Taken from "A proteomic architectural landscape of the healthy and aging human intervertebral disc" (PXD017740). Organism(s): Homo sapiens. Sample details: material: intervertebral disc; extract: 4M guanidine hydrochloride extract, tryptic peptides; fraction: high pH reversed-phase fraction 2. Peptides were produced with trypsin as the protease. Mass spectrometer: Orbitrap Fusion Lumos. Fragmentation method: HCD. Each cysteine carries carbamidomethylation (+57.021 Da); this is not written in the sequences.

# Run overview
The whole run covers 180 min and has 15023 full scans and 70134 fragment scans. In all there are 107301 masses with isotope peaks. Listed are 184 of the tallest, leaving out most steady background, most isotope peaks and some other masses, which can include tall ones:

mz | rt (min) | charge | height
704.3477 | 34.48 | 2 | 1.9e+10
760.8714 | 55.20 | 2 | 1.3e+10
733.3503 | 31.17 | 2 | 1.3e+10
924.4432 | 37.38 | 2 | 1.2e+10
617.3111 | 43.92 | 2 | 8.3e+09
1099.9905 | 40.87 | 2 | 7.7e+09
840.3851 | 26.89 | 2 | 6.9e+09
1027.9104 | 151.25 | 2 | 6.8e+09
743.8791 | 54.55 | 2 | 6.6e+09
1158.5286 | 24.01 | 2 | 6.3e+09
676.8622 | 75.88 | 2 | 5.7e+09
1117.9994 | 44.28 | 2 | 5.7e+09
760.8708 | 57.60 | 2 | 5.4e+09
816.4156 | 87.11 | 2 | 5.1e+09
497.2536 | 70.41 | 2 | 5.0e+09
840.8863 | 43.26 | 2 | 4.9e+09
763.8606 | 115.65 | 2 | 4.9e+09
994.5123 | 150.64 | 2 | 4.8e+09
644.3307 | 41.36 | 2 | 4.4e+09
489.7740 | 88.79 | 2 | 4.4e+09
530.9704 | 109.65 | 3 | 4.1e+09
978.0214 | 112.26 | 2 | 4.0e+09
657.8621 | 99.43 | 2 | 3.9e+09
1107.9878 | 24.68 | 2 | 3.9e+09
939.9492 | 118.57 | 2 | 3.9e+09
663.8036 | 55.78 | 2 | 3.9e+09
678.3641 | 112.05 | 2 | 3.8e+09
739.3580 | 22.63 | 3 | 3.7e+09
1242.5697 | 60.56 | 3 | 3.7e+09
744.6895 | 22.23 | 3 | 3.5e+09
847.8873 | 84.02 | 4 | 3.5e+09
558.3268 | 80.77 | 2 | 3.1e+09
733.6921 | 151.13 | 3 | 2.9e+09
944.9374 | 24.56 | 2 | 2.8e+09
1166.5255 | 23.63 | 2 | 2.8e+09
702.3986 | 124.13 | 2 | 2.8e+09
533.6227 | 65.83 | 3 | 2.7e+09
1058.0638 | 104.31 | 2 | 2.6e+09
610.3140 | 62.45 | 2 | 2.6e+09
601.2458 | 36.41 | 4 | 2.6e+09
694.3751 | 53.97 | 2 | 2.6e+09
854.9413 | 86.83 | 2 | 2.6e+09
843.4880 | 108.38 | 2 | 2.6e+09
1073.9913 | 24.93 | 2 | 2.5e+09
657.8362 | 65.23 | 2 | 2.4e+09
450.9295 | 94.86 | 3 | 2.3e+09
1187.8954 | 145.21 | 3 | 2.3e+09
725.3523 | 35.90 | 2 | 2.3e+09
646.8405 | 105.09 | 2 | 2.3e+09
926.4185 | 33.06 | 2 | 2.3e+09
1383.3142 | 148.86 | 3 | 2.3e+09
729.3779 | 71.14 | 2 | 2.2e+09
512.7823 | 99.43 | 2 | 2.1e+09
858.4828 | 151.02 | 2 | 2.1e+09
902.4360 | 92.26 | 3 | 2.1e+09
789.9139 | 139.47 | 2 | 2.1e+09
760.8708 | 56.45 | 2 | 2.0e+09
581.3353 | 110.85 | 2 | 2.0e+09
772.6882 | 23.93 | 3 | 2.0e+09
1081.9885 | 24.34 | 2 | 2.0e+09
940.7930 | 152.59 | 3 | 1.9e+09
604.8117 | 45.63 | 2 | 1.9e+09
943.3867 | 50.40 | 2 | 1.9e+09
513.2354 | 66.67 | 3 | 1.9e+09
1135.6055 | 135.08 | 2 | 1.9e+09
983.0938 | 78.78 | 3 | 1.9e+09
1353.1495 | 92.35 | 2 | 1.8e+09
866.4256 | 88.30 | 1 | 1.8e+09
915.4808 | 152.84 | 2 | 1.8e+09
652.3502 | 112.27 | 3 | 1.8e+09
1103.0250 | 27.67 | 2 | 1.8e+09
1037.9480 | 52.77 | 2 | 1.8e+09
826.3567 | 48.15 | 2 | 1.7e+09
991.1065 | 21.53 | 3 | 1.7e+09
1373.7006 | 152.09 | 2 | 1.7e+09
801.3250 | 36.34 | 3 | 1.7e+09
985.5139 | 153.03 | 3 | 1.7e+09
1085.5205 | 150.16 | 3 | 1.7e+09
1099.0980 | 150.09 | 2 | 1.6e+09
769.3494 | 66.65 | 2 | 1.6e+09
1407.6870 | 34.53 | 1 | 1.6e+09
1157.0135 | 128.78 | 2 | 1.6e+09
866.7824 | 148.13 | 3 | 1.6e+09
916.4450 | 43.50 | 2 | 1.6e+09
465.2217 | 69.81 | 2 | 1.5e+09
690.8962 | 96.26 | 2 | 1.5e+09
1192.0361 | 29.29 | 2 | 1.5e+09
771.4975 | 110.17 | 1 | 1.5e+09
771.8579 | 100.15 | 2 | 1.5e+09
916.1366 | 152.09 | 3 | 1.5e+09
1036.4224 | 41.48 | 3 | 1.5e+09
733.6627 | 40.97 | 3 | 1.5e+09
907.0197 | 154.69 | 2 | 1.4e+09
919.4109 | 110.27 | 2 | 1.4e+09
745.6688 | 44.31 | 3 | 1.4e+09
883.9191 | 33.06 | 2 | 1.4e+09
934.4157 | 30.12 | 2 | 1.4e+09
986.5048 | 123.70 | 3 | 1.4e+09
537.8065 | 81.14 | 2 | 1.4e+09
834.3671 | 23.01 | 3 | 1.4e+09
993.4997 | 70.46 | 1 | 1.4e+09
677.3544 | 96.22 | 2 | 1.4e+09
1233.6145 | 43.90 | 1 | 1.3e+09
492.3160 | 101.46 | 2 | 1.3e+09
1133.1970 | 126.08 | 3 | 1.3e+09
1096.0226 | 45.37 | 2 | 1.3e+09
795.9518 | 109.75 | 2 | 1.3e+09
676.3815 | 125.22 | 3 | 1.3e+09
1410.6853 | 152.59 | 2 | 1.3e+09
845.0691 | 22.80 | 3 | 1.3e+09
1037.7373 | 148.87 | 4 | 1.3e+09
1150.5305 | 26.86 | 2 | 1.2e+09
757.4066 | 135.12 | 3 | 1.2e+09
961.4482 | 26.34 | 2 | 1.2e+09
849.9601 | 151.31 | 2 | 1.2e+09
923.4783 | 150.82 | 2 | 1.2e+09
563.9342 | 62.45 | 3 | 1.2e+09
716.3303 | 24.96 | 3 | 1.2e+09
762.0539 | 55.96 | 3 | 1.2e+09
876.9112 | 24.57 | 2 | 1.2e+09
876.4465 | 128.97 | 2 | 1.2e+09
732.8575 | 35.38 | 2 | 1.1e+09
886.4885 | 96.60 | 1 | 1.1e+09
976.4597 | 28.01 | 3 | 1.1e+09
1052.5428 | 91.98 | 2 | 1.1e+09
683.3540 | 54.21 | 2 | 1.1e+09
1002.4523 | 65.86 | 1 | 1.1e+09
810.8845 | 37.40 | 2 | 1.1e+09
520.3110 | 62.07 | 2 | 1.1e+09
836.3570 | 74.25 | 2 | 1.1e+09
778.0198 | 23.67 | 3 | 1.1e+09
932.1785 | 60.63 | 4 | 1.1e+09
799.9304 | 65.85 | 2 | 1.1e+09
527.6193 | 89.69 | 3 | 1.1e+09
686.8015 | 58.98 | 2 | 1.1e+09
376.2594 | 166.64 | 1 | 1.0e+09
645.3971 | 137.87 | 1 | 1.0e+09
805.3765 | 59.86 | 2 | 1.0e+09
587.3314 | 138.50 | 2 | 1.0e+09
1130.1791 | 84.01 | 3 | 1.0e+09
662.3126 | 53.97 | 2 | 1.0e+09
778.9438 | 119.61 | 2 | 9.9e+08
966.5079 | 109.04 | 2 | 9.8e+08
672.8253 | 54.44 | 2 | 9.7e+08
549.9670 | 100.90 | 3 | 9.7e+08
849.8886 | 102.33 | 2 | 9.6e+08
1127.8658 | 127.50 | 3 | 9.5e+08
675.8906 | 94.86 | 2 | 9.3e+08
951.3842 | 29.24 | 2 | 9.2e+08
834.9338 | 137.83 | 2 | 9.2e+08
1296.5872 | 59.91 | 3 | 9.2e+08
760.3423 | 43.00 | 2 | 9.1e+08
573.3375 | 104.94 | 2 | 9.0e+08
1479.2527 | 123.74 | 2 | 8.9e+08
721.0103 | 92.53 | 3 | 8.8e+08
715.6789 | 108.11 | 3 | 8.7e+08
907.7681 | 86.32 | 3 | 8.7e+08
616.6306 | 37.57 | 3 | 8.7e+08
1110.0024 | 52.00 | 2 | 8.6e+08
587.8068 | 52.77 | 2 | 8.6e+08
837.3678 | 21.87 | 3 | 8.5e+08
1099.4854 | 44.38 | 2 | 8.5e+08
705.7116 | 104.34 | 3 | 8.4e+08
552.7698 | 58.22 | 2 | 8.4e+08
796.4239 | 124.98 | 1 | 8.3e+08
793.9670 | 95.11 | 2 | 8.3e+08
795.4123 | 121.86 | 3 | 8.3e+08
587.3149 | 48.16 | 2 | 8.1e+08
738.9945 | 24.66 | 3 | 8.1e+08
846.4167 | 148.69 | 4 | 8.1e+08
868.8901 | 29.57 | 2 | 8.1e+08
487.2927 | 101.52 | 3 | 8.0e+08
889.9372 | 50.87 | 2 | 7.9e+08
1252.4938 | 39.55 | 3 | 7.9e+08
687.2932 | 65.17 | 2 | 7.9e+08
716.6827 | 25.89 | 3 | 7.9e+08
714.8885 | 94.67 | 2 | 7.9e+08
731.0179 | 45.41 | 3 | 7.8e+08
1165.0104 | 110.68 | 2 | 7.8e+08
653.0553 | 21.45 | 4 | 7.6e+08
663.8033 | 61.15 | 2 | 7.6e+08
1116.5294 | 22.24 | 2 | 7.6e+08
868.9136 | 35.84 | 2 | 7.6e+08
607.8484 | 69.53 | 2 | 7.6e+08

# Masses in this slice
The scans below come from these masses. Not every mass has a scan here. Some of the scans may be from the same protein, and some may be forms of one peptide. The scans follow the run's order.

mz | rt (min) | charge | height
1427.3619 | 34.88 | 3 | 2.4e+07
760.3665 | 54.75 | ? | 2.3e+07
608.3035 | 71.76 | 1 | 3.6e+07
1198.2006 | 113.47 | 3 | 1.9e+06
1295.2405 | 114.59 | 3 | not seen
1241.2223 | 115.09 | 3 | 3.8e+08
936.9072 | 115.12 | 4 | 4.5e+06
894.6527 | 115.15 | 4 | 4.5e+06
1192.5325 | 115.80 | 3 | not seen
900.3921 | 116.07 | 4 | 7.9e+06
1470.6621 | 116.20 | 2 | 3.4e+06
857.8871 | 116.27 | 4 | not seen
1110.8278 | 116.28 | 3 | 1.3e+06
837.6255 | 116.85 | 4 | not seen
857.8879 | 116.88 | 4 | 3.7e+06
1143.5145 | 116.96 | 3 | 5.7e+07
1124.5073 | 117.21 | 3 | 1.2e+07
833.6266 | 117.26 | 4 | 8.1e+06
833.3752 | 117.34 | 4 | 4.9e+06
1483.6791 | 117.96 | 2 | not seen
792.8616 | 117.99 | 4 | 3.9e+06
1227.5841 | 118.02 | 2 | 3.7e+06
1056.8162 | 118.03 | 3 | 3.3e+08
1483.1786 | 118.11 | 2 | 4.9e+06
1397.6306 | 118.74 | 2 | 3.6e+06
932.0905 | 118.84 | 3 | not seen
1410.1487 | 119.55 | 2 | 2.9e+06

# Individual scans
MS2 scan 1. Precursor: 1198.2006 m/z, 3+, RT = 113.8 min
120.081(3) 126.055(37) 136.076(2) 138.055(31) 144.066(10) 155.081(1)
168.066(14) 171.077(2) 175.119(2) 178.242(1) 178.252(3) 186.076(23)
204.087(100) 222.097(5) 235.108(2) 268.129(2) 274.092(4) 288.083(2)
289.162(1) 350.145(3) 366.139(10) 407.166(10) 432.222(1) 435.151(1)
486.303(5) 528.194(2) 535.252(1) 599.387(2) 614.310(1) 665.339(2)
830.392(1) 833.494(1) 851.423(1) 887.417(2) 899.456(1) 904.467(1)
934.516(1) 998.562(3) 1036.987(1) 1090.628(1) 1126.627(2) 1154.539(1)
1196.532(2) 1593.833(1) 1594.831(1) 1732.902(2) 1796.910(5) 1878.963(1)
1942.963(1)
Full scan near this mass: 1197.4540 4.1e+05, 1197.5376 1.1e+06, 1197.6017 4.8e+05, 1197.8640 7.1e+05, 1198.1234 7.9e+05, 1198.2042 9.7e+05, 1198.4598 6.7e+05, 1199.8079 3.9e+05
Peak annotations: y1 at 175.119 | y4 at 486.303 | y5 at 599.387 | y7 at 833.494 | y10 at 1090.628 | oxonium HexNAc fragment at 138.055 | oxonium HexNAc fragment at 144.066 | oxonium HexNAc-2H2O at 168.066 | oxonium HexNAc-H2O at 186.076 | oxonium HexNAc at 204.087 | oxonium HexHexNAc at 366.139 | oxonium Hex2HexNAc at 528.194 | Y0 at 1593.833 | Y1 at 1796.910 | Y1+Fuc at 1942.963 | internal-SF at 235.108 | F immonium at 120.081 | Y0 13C at 1594.831
Interpretation: M[Oxidation]IENGSLSFLPTLR, glycosylated (about 1997 Da of glycan, composition uncertain), taking the precursor as the M+2 isotope peak
P(correct): 90%

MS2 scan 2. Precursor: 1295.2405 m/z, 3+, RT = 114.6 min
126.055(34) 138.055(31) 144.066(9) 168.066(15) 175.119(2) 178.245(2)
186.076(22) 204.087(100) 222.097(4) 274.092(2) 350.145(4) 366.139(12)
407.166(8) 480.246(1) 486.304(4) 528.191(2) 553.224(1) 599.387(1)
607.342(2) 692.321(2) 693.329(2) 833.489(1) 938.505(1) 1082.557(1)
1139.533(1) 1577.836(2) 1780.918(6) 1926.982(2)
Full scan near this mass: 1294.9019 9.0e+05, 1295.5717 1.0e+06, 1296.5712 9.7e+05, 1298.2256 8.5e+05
Peak annotations: y1 at 175.119 | y4 at 486.304 | y5 at 599.387 | y7 at 833.489 | oxonium HexNAc fragment at 138.055 | oxonium HexNAc fragment at 144.066 | oxonium HexNAc-2H2O at 168.066 | oxonium HexNAc-H2O at 186.076 | oxonium HexNAc at 204.087 | oxonium HexHexNAc at 366.139 | oxonium Hex2HexNAc at 528.191 | Y0 at 1577.836 | Y1 at 1780.918 | Y1+Fuc at 1926.982
Interpretation: MIENGSLSFLPTLR, glycosylated (about 2305 Da of glycan, composition uncertain), taking the precursor as the M+1 isotope peak
P(correct): 90%

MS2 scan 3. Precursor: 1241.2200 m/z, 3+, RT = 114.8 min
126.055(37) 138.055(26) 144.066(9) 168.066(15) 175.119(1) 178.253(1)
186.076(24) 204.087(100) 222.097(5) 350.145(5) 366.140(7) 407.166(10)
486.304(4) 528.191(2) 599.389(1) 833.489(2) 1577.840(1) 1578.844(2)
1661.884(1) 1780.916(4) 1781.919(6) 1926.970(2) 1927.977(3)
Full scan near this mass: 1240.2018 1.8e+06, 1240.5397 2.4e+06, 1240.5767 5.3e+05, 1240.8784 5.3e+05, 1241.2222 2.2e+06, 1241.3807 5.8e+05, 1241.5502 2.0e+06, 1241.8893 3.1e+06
Peak annotations: y1 at 175.119 | y4 at 486.304 | y5 at 599.389 | y7 at 833.489 | oxonium HexNAc fragment at 138.055 | oxonium HexNAc fragment at 144.066 | oxonium HexNAc-2H2O at 168.066 | oxonium HexNAc-H2O at 186.076 | oxonium HexNAc at 204.087 | oxonium HexHexNAc at 366.140 | oxonium Hex2HexNAc at 528.191 | Y0 at 1577.840 | Y1 at 1780.916 | Y1+Fuc at 1926.970 | Y0 13C at 1578.844 | Y1 13C at 1781.919 | Y1+Fuc 13C at 1927.977
Interpretation: MIENGSLSFLPTLR with an N-glycan of about 2143 Da, composition not settled, taking the precursor as the M+1 isotope peak
P(correct): 90%

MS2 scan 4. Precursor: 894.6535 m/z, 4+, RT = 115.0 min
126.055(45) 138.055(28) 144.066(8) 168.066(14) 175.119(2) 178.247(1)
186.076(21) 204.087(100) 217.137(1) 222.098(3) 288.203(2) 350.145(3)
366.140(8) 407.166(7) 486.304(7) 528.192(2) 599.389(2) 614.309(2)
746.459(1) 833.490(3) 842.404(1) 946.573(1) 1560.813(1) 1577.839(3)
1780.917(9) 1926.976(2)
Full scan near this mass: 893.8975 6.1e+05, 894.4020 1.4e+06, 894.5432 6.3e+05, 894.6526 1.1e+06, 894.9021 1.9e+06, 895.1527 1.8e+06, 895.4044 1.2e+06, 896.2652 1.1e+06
Peak annotations: y1 at 175.119 | y2 at 288.203 | y4 at 486.304 | y5 at 599.389 | y6 at 746.459 | y7 at 833.490 | y8 at 946.573 | a2 at 217.137 | oxonium HexNAc fragment at 138.055 | oxonium HexNAc fragment at 144.066 | oxonium HexNAc-2H2O at 168.066 | oxonium HexNAc-H2O at 186.076 | oxonium HexNAc at 204.087 | oxonium HexHexNAc at 366.140 | oxonium Hex2HexNAc at 528.192 | Y0 at 1577.839 | Y1 at 1780.917 | Y1+Fuc at 1926.976
Interpretation: MIENGSLSFLPTLR with an N-glycan of about 1997 Da, composition not settled, taking the precursor as the M+1 isotope peak
P(correct): 90%

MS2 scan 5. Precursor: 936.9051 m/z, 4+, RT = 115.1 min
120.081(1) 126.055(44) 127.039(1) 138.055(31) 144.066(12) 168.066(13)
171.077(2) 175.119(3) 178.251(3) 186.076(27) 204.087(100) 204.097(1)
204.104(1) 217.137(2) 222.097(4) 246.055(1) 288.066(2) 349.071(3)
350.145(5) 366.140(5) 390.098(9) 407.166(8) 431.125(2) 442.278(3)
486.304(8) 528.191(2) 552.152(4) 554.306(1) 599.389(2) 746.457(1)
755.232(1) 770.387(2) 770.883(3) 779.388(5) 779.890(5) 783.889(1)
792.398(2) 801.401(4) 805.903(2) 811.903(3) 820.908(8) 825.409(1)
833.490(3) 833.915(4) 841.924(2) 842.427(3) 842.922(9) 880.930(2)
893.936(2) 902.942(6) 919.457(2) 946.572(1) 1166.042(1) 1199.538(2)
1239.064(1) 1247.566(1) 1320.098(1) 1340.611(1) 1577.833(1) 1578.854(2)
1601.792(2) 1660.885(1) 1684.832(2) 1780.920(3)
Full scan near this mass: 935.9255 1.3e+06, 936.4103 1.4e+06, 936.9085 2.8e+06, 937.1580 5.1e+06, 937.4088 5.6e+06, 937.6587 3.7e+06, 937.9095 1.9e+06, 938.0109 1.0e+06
Peak annotations: y1 at 175.119 | y4 at 486.304 | y5 at 599.389 | y6 at 746.457 | y7 at 833.490 | y8 at 946.572 | a2 at 217.137 | oxonium HexNAc fragment at 138.055 | oxonium HexNAc fragment at 144.066 | oxonium HexNAc-2H2O at 168.066 | oxonium HexNAc-H2O at 186.076 | oxonium HexNAc at 204.087 | oxonium HexHexNAc at 366.140 | oxonium Hex2HexNAc at 528.191 | Y0 at 1577.833 | Y1 at 1780.920 | F immonium at 120.081
Interpretation: MIENGSLSFLPTLR plus an N-glycan near 2165 Da; its composition is open, taking the precursor as the M+2 isotope peak
P(correct): 90%

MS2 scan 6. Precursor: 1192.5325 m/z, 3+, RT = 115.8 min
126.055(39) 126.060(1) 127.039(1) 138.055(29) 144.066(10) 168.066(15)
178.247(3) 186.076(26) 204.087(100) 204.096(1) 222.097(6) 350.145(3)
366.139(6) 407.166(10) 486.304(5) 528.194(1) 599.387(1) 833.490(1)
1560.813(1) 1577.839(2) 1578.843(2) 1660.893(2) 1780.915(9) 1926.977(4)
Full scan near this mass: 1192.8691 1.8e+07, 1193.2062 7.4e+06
Peak annotations: y4 at 486.304 | y5 at 599.387 | y7 at 833.490 | oxonium HexNAc fragment at 138.055 | oxonium HexNAc fragment at 144.066 | oxonium HexNAc-2H2O at 168.066 | oxonium HexNAc-H2O at 186.076 | oxonium HexNAc at 204.087 | oxonium HexHexNAc at 366.139 | oxonium Hex2HexNAc at 528.194 | Y0 at 1577.839 | Y1 at 1780.915 | Y1+Fuc at 1926.977 | Y0 13C at 1578.843
Interpretation: MIENGSLSFLPTLR, glycosylated (about 1997 Da of glycan, composition uncertain), taking the precursor as the M+1 isotope peak
P(correct): 90%

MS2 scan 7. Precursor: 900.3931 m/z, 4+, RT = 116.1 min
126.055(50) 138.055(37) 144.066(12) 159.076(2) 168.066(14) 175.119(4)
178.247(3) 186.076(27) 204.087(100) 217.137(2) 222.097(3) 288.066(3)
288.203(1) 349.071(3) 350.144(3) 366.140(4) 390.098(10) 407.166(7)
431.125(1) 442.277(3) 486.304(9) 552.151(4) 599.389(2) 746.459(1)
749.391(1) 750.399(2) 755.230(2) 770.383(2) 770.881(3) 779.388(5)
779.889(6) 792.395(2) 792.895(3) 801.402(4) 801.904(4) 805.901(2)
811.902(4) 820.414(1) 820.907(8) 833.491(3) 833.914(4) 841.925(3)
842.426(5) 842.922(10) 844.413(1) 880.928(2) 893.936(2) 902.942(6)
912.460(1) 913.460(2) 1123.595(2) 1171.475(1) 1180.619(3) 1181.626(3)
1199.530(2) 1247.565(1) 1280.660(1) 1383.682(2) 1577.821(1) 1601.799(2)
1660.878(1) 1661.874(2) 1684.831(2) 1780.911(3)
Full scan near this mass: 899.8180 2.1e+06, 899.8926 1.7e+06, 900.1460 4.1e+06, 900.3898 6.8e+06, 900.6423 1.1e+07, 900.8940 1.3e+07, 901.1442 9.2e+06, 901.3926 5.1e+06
Peak annotations: none made
Interpretation: unknown

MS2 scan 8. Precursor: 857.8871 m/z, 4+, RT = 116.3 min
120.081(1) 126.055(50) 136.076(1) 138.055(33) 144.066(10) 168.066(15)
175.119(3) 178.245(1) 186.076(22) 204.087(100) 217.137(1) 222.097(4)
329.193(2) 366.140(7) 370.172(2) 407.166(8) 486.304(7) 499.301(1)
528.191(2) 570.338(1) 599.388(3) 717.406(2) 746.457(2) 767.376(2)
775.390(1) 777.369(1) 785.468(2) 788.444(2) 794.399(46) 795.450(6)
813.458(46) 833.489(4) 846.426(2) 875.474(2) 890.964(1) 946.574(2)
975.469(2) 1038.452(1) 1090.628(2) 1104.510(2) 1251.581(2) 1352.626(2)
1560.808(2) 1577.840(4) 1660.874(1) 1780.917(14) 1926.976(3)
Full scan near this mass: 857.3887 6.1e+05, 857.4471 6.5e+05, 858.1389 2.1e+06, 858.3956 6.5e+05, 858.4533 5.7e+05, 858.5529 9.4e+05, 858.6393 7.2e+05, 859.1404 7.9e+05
Peak annotations: y1 at 175.119 | y4 at 486.304 | y5 at 599.388 | y6 at 746.457 | y7 at 833.489 | y8 at 946.574 | y10 at 1090.628 | a2 at 217.137 | oxonium HexNAc fragment at 138.055 | oxonium HexNAc fragment at 144.066 | oxonium HexNAc-2H2O at 168.066 | oxonium HexNAc-H2O at 186.076 | oxonium HexNAc at 204.087 | oxonium HexHexNAc at 366.140 | oxonium Hex2HexNAc at 528.191 | Y1++ at 890.964 | Y0 at 1577.840 | Y1 at 1780.917 | Y1+Fuc at 1926.976 | F immonium at 120.081
Interpretation: MIEN[Glycan:HexNAc6Hex3Fuc1]GSLSFLPTLR
P(correct): 90%

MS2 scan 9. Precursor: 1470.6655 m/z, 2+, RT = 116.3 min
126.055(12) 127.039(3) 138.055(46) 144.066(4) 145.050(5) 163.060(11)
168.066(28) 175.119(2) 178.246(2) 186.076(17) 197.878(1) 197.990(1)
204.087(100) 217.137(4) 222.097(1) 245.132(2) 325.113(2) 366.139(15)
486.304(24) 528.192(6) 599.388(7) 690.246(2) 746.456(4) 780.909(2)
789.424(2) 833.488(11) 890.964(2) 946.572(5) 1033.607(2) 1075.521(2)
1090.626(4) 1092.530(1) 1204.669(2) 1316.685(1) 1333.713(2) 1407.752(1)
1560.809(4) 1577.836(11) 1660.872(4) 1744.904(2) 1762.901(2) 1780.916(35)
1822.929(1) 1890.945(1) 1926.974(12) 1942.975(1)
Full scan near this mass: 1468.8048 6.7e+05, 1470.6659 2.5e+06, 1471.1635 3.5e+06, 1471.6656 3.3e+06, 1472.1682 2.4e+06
Peak annotations: y1 at 175.119 | y4 at 486.304 | y5 at 599.388 | y6 at 746.456 | y7 at 833.488 | y8 at 946.572 | y9 at 1033.607 | y10 at 1090.626 | y11 at 1204.669 | y12 at 1333.713 | b2 at 245.132 | b10 at 1092.530 | y12-NH3 at 1316.685 | b10-NH3 at 1075.521 | a2 at 217.137 | oxonium HexNAc fragment at 138.055 | oxonium HexNAc fragment at 144.066 | oxonium HexNAc-2H2O at 168.066 | oxonium HexNAc-H2O at 186.076 | oxonium HexNAc at 204.087 | oxonium HexHexNAc at 366.139 | oxonium Hex2HexNAc at 528.192 | Y0++ at 789.424 | Y1++ at 890.964 | Y0 at 1577.836 | Y1 at 1780.916 | Y1+Fuc at 1926.974
Interpretation: MIEN[Glycan:HexNAc2Hex5Fuc1]GSLSFLPTLR
P(correct): 90%

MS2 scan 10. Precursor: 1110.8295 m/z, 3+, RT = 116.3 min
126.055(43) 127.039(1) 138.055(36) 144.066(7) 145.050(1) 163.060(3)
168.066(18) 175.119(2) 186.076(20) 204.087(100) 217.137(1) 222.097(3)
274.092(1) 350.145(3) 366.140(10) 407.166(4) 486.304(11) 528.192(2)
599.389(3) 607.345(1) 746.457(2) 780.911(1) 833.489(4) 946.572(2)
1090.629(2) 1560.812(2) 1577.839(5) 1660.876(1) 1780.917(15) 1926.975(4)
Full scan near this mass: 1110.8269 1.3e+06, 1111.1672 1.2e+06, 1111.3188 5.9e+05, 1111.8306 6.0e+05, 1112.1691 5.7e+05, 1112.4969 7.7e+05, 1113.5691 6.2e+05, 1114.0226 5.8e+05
Peak annotations: y1 at 175.119 | y4 at 486.304 | y5 at 599.389 | y6 at 746.457 | y7 at 833.489 | y8 at 946.572 | y10 at 1090.629 | a2 at 217.137 | oxonium HexNAc fragment at 138.055 | oxonium HexNAc fragment at 144.066 | oxonium HexNAc-2H2O at 168.066 | oxonium HexNAc-H2O at 186.076 | oxonium HexNAc at 204.087 | oxonium HexHexNAc at 366.140 | oxonium Hex2HexNAc at 528.192 | Y0 at 1577.839 | Y1 at 1780.917 | Y1+Fuc at 1926.975
Interpretation: MIENGSLSFLPTLR carrying about 1753 Da of N-glycan of unsettled composition
P(correct): 90%

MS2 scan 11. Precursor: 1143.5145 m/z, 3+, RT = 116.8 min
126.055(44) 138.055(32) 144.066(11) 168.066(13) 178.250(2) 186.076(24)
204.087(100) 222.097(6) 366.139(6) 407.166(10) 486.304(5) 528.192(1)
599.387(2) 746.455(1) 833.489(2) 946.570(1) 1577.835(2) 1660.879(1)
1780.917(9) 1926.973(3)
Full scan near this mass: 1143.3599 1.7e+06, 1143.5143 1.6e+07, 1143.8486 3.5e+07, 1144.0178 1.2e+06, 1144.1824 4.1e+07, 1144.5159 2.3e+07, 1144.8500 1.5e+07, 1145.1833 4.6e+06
Peak annotations: y4 at 486.304 | y5 at 599.387 | y6 at 746.455 | y7 at 833.489 | y8 at 946.570 | oxonium HexNAc fragment at 138.055 | oxonium HexNAc fragment at 144.066 | oxonium HexNAc-2H2O at 168.066 | oxonium HexNAc-H2O at 186.076 | oxonium HexNAc at 204.087 | oxonium HexHexNAc at 366.139 | oxonium Hex2HexNAc at 528.192 | Y0 at 1577.835 | Y1 at 1780.917 | Y1+Fuc at 1926.973
Interpretation: MIEN[Glycan:HexNAc6Hex3Fuc1]GSLSFLPTLR
P(correct): 90%

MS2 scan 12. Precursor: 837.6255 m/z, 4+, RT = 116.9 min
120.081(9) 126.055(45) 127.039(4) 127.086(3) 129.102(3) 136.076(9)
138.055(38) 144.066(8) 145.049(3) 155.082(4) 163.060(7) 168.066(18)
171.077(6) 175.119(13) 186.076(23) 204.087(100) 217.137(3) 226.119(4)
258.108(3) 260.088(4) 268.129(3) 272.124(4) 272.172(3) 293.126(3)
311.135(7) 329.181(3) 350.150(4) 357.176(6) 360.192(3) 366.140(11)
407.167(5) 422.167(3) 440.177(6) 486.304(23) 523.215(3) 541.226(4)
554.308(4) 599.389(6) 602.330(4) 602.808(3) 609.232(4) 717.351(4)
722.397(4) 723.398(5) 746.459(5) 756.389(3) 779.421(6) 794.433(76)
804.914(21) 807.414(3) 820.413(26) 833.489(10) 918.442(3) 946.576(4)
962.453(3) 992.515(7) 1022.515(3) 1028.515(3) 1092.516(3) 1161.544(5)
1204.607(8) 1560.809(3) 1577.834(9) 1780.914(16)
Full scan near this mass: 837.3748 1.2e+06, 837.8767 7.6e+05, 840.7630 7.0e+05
Peak annotations: y1 at 175.119 | y4 at 486.304 | y5 at 599.389 | y6 at 746.459 | y7 at 833.489 | y8 at 946.576 | a2 at 217.137 | oxonium HexNAc fragment at 138.055 | oxonium HexNAc fragment at 144.066 | oxonium HexNAc-2H2O at 168.066 | oxonium HexNAc-H2O at 186.076 | oxonium HexNAc at 204.087 | oxonium HexHexNAc at 366.140 | Y0 at 1577.834 | Y1 at 1780.914 | internal-IEN at 357.176 | F immonium at 120.081
Interpretation: MIENGSLSFLPTLR with an N-glycan of about 1769 Da, composition not settled, taking the precursor as the M+1 isotope peak
P(correct): 90%

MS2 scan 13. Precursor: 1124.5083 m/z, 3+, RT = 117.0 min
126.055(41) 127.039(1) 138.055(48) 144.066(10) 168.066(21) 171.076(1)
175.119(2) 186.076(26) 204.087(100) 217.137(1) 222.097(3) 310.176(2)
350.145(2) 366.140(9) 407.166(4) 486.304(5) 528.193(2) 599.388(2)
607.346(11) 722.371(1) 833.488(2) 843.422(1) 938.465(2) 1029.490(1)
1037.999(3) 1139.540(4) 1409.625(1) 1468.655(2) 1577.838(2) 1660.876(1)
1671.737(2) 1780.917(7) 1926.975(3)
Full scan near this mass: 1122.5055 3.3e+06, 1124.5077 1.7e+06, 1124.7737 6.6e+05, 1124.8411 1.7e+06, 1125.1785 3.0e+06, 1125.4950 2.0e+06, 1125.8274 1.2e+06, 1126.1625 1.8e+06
Peak annotations: y1 at 175.119 | y4 at 486.304 | y5 at 599.388 | y7 at 833.488 | a2 at 217.137 | oxonium HexNAc fragment at 138.055 | oxonium HexNAc fragment at 144.066 | oxonium HexNAc-2H2O at 168.066 | oxonium HexNAc-H2O at 186.076 | oxonium HexNAc at 204.087 | oxonium HexHexNAc at 366.140 | oxonium Hex2HexNAc at 528.193 | Y0 at 1577.838 | Y1 at 1780.917 | Y1+Fuc at 1926.975
Interpretation: MIENGSLSFLPTLR carrying about 1794 Da of N-glycan of unsettled composition
P(correct): 90%

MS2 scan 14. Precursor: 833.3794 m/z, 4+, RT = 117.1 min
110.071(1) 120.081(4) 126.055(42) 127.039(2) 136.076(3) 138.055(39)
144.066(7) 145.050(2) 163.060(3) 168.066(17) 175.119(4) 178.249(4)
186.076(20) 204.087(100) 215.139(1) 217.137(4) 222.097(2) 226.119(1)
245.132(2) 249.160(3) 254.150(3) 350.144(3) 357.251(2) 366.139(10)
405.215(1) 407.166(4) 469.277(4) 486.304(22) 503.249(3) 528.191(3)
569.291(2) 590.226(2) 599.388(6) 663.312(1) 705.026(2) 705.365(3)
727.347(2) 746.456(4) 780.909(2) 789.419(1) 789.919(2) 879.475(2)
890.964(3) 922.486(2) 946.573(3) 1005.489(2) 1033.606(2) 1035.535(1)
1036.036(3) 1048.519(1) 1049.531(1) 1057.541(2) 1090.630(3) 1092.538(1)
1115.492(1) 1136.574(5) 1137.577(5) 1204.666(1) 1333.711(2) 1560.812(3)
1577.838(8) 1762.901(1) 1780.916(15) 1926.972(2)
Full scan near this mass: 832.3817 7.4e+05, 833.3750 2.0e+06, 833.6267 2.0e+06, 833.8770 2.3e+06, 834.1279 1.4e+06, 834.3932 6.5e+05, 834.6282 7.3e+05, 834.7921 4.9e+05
Peak annotations: y1 at 175.119 | y4 at 486.304 | y5 at 599.388 | y6 at 746.456 | y8 at 946.573 | y9 at 1033.606 | y10 at 1090.630 | y11 at 1204.666 | y12 at 1333.711 | b2 at 245.132 | b10 at 1092.538 | y4-NH3 at 469.277 | b7-H2O at 727.347 | a2 at 217.137 | oxonium HexNAc fragment at 138.055 | oxonium HexNAc fragment at 144.066 | oxonium HexNAc-2H2O at 168.066 | oxonium HexNAc-H2O at 186.076 | oxonium HexNAc at 204.087 | oxonium HexHexNAc at 366.139 | oxonium Hex2HexNAc at 528.191 | Y0++ at 789.419 | Y1++ at 890.964 | Y0 at 1577.838 | Y1 at 1780.916 | Y1+Fuc at 1926.972 | internal-TL at 215.139 | F immonium at 120.081 | Y0++ 13C at 789.919
Interpretation: MIENGSLSFLPTLR, glycosylated (about 1753 Da of glycan, composition uncertain)
P(correct): 90%

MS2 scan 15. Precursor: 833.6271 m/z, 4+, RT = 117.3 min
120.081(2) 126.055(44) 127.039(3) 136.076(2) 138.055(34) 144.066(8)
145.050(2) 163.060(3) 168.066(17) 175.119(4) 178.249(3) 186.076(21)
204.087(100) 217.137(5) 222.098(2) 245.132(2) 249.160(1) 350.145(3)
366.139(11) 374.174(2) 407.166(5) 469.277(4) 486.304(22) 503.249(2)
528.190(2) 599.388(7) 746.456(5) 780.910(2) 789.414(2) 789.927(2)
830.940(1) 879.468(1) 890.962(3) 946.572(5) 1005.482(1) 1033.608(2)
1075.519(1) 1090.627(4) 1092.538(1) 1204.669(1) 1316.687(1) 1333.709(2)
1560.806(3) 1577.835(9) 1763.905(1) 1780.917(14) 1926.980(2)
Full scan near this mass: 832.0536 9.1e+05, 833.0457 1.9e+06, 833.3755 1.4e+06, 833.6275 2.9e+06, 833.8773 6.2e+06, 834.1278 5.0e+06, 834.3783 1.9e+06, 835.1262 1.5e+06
Peak annotations: y1 at 175.119 | y4 at 486.304 | y5 at 599.388 | y6 at 746.456 | y8 at 946.572 | y9 at 1033.608 | y10 at 1090.627 | y11 at 1204.669 | y12 at 1333.709 | b2 at 245.132 | b3 at 374.174 | b10 at 1092.538 | y4-NH3 at 469.277 | y12-NH3 at 1316.687 | b10-NH3 at 1075.519 | a2 at 217.137 | oxonium HexNAc fragment at 138.055 | oxonium HexNAc fragment at 144.066 | oxonium HexNAc-2H2O at 168.066 | oxonium HexNAc-H2O at 186.076 | oxonium HexNAc at 204.087 | oxonium HexHexNAc at 366.139 | oxonium Hex2HexNAc at 528.190 | Y0++ at 789.414 | Y1++ at 890.962 | Y0 at 1577.835 | Y1 at 1780.917 | Y1+Fuc at 1926.980 | F immonium at 120.081
Interpretation: MIENGSLSFLPTLR plus an N-glycan near 1753 Da; its composition is open, taking the precursor as the M+1 isotope peak
P(correct): 90%

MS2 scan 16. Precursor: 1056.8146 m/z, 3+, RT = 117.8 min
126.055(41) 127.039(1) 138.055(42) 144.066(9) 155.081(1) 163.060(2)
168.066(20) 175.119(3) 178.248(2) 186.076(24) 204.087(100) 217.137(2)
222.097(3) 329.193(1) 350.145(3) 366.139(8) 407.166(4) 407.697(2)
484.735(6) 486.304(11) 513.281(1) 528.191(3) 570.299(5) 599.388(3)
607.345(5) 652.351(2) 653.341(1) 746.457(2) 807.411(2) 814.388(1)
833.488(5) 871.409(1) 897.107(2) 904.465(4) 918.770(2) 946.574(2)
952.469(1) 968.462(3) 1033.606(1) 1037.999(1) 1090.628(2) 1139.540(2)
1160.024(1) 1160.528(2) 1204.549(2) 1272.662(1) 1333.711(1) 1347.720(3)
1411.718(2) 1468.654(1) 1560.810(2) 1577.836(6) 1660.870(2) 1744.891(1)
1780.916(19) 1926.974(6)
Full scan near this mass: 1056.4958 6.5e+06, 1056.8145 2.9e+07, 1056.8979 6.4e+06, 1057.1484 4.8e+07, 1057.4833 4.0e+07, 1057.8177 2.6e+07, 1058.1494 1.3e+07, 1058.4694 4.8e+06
Peak annotations: y1 at 175.119 | y4 at 486.304 | y5 at 599.388 | y6 at 746.457 | y7 at 833.488 | y8 at 946.574 | y9 at 1033.606 | y10 at 1090.628 | y12 at 1333.711 | a2 at 217.137 | oxonium HexNAc fragment at 138.055 | oxonium HexNAc fragment at 144.066 | oxonium HexNAc-2H2O at 168.066 | oxonium HexNAc-H2O at 186.076 | oxonium HexNAc at 204.087 | oxonium HexHexNAc at 366.139 | oxonium Hex2HexNAc at 528.191 | Y0 at 1577.836 | Y1 at 1780.916 | Y1+Fuc at 1926.974
Interpretation: MIENGSLSFLPTLR, glycosylated (about 1591 Da of glycan, composition uncertain)
P(correct): 90%

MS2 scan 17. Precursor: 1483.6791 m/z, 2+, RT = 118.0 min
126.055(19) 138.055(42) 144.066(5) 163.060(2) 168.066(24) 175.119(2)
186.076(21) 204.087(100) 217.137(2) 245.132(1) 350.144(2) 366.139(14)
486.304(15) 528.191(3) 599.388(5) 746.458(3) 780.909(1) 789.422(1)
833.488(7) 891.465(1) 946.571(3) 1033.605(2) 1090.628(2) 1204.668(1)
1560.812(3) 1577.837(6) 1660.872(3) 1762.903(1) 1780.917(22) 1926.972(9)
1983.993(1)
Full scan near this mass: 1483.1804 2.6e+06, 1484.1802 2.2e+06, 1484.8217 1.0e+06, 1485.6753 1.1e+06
Peak annotations: y1 at 175.119 | y4 at 486.304 | y5 at 599.388 | y6 at 746.458 | y7 at 833.488 | y8 at 946.571 | y9 at 1033.605 | y10 at 1090.628 | y11 at 1204.668 | b2 at 245.132 | a2 at 217.137 | oxonium HexNAc fragment at 138.055 | oxonium HexNAc fragment at 144.066 | oxonium HexNAc-2H2O at 168.066 | oxonium HexNAc-H2O at 186.076 | oxonium HexNAc at 204.087 | oxonium HexHexNAc at 366.139 | oxonium Hex2HexNAc at 528.191 | Y0++ at 789.422 | Y0 at 1577.837 | Y1 at 1780.917 | Y1+Fuc at 1926.972 | Y2 at 1983.993
Interpretation: MIENGSLSFLPTLR with an N-glycan of about 1388 Da, composition not settled, taking the precursor as the M+1 isotope peak
P(correct): 90%

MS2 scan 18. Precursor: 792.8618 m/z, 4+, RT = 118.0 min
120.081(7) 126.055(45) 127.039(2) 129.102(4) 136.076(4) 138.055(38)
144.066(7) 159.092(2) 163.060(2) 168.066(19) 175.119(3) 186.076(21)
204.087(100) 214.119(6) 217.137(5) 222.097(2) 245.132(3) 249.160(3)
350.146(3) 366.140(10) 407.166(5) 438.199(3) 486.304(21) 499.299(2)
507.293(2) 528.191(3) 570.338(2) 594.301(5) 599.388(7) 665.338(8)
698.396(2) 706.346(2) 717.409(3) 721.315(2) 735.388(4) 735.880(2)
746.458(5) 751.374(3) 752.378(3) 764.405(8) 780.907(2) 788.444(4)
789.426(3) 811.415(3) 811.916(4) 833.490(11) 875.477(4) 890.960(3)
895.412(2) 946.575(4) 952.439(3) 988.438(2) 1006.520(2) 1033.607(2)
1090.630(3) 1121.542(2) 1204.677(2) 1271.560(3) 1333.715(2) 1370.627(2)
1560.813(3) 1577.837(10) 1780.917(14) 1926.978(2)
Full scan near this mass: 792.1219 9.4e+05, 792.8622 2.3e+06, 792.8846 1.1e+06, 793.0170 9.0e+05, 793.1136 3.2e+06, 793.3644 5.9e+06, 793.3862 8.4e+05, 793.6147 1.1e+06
Peak annotations: y1 at 175.119 | y4 at 486.304 | y5 at 599.388 | y6 at 746.458 | y7 at 833.490 | y8 at 946.575 | y9 at 1033.607 | y10 at 1090.630 | y11 at 1204.677 | y12 at 1333.715 | b2 at 245.132 | a2 at 217.137 | oxonium HexNAc fragment at 138.055 | oxonium HexNAc fragment at 144.066 | oxonium HexNAc-2H2O at 168.066 | oxonium HexNAc-H2O at 186.076 | oxonium HexNAc at 204.087 | oxonium HexHexNAc at 366.140 | oxonium Hex2HexNAc at 528.191 | Y0++ at 789.426 | Y1++ at 890.960 | Y0 at 1577.837 | Y1 at 1780.917 | Y1+Fuc at 1926.978 | F immonium at 120.081
Interpretation: MIENGSLSFLPTLR with an N-glycan of about 1591 Da, composition not settled
P(correct): 90%

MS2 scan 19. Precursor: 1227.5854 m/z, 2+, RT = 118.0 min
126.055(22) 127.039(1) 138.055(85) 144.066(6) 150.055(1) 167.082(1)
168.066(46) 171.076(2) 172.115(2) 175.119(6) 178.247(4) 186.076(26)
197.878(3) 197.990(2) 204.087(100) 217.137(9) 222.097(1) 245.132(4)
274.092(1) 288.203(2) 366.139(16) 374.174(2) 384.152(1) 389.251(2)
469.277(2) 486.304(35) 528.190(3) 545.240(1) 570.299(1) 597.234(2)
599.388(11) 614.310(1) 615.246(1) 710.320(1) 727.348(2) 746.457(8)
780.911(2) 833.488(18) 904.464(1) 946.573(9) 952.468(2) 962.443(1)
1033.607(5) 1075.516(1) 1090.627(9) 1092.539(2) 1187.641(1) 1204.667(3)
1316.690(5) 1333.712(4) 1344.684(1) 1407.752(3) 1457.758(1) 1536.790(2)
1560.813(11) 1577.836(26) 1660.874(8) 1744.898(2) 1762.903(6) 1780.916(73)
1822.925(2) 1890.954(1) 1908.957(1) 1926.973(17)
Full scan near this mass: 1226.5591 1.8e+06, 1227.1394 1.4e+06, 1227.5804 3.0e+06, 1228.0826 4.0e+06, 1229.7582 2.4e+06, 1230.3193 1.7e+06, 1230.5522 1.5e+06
Peak annotations: y1 at 175.119 | y2 at 288.203 | y3 at 389.251 | y4 at 486.304 | y5 at 599.388 | y6 at 746.457 | y7 at 833.488 | y8 at 946.573 | y9 at 1033.607 | y10 at 1090.627 | y11 at 1204.667 | y12 at 1333.712 | b2 at 245.132 | b3 at 374.174 | b5 at 545.240 | b10 at 1092.539 | y4-NH3 at 469.277 | y11-NH3 at 1187.641 | y12-NH3 at 1316.690 | b6-NH3 at 615.246 | b7-H2O at 727.348 | b10-NH3 at 1075.516 | a2 at 217.137 | oxonium HexNAc fragment at 138.055 | oxonium HexNAc fragment at 144.066 | oxonium HexNAc-2H2O at 168.066 | oxonium HexNAc-H2O at 186.076 | oxonium HexNAc at 204.087 | oxonium HexHexNAc at 366.139 | oxonium Hex2HexNAc at 528.190 | Y0 at 1577.836 | Y1 at 1780.916 | Y1+Fuc at 1926.973
Interpretation: MIEN[Glycan:HexNAc2Hex2Fuc1]GSLSFLPTLR
P(correct): 90%

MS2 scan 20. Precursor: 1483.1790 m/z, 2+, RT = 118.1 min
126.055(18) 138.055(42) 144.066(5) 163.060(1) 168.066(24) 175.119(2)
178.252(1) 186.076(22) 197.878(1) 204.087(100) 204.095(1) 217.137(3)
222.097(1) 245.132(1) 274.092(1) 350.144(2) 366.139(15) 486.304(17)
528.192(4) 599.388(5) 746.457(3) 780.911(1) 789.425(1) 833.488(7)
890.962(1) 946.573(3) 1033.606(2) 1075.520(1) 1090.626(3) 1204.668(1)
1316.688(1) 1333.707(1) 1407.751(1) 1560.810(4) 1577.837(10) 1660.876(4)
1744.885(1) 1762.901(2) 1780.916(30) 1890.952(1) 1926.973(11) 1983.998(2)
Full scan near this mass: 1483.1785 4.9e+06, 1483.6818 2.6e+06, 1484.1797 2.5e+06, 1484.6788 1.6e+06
Peak annotations: y1 at 175.119 | y4 at 486.304 | y5 at 599.388 | y6 at 746.457 | y7 at 833.488 | y8 at 946.573 | y9 at 1033.606 | y10 at 1090.626 | y11 at 1204.668 | y12 at 1333.707 | b2 at 245.132 | y12-NH3 at 1316.688 | b10-NH3 at 1075.520 | a2 at 217.137 | oxonium HexNAc fragment at 138.055 | oxonium HexNAc fragment at 144.066 | oxonium HexNAc-2H2O at 168.066 | oxonium HexNAc-H2O at 186.076 | oxonium HexNAc at 204.087 | oxonium HexHexNAc at 366.139 | oxonium Hex2HexNAc at 528.192 | Y0++ at 789.425 | Y1++ at 890.962 | Y0 at 1577.837 | Y1 at 1780.916 | Y1+Fuc at 1926.973 | Y2 at 1983.998
Interpretation: MIENGSLSFLPTLR, glycosylated (about 1388 Da of glycan, composition uncertain)
P(correct): 90%

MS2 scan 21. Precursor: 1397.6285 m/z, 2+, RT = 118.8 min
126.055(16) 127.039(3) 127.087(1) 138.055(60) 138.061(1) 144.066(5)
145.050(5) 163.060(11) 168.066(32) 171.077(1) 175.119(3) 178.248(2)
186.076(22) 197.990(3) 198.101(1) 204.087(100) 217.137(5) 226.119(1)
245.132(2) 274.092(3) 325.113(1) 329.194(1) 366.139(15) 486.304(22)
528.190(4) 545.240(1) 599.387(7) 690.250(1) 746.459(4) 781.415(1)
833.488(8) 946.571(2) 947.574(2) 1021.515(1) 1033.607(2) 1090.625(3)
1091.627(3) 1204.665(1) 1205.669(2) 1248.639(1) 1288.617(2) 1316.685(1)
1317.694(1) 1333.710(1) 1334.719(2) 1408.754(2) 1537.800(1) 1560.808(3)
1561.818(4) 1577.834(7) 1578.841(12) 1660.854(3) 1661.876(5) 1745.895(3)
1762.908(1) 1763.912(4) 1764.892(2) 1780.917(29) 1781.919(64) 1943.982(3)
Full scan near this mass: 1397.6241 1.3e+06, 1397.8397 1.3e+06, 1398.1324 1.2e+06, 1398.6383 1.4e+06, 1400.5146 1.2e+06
Peak annotations: y1 at 175.119 | y4 at 486.304 | y5 at 599.387 | y6 at 746.459 | y7 at 833.488 | y8 at 946.571 | y9 at 1033.607 | y10 at 1090.625 | y11 at 1204.665 | y12 at 1333.710 | b2 at 245.132 | b5 at 545.240 | y12-NH3 at 1316.685 | a2 at 217.137 | oxonium HexNAc fragment at 138.055 | oxonium HexNAc fragment at 144.066 | oxonium HexNAc-2H2O at 168.066 | oxonium HexNAc-H2O at 186.076 | oxonium HexNAc at 204.087 | oxonium HexHexNAc at 366.139 | oxonium Hex2HexNAc at 528.190 | Y0 at 1577.834 | Y1 at 1780.917 | y8 13C at 947.574 | y10 13C at 1091.627 | y11 13C at 1205.669 | y12-NH3 13C at 1317.694 | y12 13C at 1334.719 | Y0 13C at 1578.841
Interpretation: MIEN[Glycan:HexNAc2Hex5]GSLSFLPTLR
P(correct): 90%

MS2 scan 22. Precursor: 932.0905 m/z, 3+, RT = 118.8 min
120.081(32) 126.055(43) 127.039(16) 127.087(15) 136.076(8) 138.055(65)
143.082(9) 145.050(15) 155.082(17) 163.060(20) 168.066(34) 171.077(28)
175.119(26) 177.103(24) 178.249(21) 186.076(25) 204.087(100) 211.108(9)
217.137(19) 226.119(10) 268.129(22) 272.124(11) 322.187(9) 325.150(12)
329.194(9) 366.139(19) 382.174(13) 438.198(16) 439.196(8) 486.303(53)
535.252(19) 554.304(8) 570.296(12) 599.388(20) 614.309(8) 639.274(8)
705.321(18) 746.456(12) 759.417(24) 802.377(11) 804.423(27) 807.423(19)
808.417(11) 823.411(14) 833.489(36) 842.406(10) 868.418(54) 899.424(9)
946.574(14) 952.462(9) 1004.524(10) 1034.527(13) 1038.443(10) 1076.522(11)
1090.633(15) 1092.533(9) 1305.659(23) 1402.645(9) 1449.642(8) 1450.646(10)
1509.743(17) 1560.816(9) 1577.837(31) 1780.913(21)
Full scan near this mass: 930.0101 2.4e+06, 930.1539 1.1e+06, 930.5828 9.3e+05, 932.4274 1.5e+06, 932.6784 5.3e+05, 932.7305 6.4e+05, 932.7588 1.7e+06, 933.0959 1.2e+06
Peak annotations: y1 at 175.119 | y4 at 486.303 | y5 at 599.388 | y6 at 746.456 | y7 at 833.489 | y8 at 946.574 | y10 at 1090.633 | b10 at 1092.533 | a2 at 217.137 | oxonium HexNAc fragment at 138.055 | oxonium HexNAc-2H2O at 168.066 | oxonium HexNAc-H2O at 186.076 | oxonium HexNAc at 204.087 | oxonium HexHexNAc at 366.139 | Y0 at 1577.837 | Y1 at 1780.913 | F immonium at 120.081
Interpretation: MIEN[Glycan:HexNAc2Hex5]GSLSFLPTLR
P(correct): 90%

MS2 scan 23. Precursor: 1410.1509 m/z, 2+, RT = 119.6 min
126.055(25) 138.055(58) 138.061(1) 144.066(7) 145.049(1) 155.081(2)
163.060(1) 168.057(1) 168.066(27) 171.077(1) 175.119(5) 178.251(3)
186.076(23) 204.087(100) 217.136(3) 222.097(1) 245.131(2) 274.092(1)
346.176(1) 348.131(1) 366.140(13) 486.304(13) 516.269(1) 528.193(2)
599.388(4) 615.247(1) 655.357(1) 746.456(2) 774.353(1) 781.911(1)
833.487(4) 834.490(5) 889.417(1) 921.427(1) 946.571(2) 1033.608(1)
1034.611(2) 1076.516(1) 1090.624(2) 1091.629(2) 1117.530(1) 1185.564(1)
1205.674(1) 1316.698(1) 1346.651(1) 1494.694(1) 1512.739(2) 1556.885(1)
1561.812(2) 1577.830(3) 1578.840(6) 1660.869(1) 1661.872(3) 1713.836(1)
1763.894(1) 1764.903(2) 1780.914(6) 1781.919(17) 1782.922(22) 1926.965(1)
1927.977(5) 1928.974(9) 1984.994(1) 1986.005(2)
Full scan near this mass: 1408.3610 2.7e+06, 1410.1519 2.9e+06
Peak annotations: y1 at 175.119 | y4 at 486.304 | y5 at 599.388 | y6 at 746.456 | y7 at 833.487 | y8 at 946.571 | y9 at 1033.608 | y10 at 1090.624 | b2 at 245.131 | b6-NH3 at 615.247 | a2 at 217.136 | a3 at 346.176 | oxonium HexNAc fragment at 138.055 | oxonium HexNAc fragment at 144.066 | oxonium HexNAc-2H2O at 168.066 | oxonium HexNAc-H2O at 186.076 | oxonium HexNAc at 204.087 | oxonium HexHexNAc at 366.140 | oxonium Hex2HexNAc at 528.193 | Y0 at 1577.830 | Y1 at 1780.914 | Y1+Fuc at 1926.965 | y9 13C at 1034.611 | y10 13C at 1091.629
Interpretation: MIEN[Glycan:HexNAc3Hex3Fuc1]GSLSFLPTLR
P(correct): 90%

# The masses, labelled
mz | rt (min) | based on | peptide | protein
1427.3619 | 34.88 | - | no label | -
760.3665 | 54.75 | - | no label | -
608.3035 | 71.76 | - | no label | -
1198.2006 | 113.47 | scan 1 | M[Oxidation]IENGSLSFLPTLR plus an N-glycan near 1997 Da; its composition is open, taking the precursor as the M+2 isotope peak | BGN
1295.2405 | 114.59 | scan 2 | MIENGSLSFLPTLR with an N-glycan of about 2305 Da, composition not settled, taking the precursor as the M+1 isotope peak | BGN
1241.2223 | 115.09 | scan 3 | MIENGSLSFLPTLR plus an N-glycan near 2143 Da; its composition is open, taking the precursor as the M+1 isotope peak | BGN
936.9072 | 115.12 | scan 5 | MIENGSLSFLPTLR with an N-glycan of about 2165 Da, composition not settled, taking the precursor as the M+2 isotope peak | BGN
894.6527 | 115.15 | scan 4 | MIENGSLSFLPTLR plus an N-glycan near 1997 Da; its composition is open, taking the precursor as the M+1 isotope peak | BGN
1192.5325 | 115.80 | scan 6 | MIENGSLSFLPTLR plus an N-glycan near 1997 Da; its composition is open, taking the precursor as the M+1 isotope peak | BGN
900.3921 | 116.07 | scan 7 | no label | -
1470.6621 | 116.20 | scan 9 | MIEN[Glycan:HexNAc2Hex5Fuc1]GSLSFLPTLR | BGN
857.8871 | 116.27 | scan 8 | MIEN[Glycan:HexNAc6Hex3Fuc1]GSLSFLPTLR | BGN
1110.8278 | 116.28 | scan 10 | MIENGSLSFLPTLR, glycosylated (about 1753 Da of glycan, composition uncertain) | BGN
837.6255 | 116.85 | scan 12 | MIENGSLSFLPTLR, glycosylated (about 1769 Da of glycan, composition uncertain), taking the precursor as the M+1 isotope peak | BGN
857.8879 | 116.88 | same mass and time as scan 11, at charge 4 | MIEN[Glycan:HexNAc6Hex3Fuc1]GSLSFLPTLR | BGN
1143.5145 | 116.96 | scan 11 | MIEN[Glycan:HexNAc6Hex3Fuc1]GSLSFLPTLR | BGN
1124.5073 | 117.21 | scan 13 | MIENGSLSFLPTLR with an N-glycan of about 1794 Da, composition not settled | BGN
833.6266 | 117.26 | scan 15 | MIENGSLSFLPTLR, glycosylated (about 1753 Da of glycan, composition uncertain), taking the precursor as the M+1 isotope peak | BGN
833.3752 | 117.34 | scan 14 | MIENGSLSFLPTLR, glycosylated (about 1753 Da of glycan, composition uncertain) | BGN
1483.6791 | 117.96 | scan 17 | MIENGSLSFLPTLR plus an N-glycan near 1388 Da; its composition is open, taking the precursor as the M+1 isotope peak | BGN
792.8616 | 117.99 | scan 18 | MIENGSLSFLPTLR, glycosylated (about 1591 Da of glycan, composition uncertain) | BGN
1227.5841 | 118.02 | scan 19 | MIEN[Glycan:HexNAc2Hex2Fuc1]GSLSFLPTLR | BGN
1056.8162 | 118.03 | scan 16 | MIENGSLSFLPTLR plus an N-glycan near 1591 Da; its composition is open | BGN
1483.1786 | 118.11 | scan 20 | MIENGSLSFLPTLR with an N-glycan of about 1388 Da, composition not settled | BGN
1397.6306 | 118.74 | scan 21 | MIEN[Glycan:HexNAc2Hex5]GSLSFLPTLR | BGN
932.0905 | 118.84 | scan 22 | MIEN[Glycan:HexNAc2Hex5]GSLSFLPTLR | BGN
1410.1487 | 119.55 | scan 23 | MIEN[Glycan:HexNAc3Hex3Fuc1]GSLSFLPTLR | BGN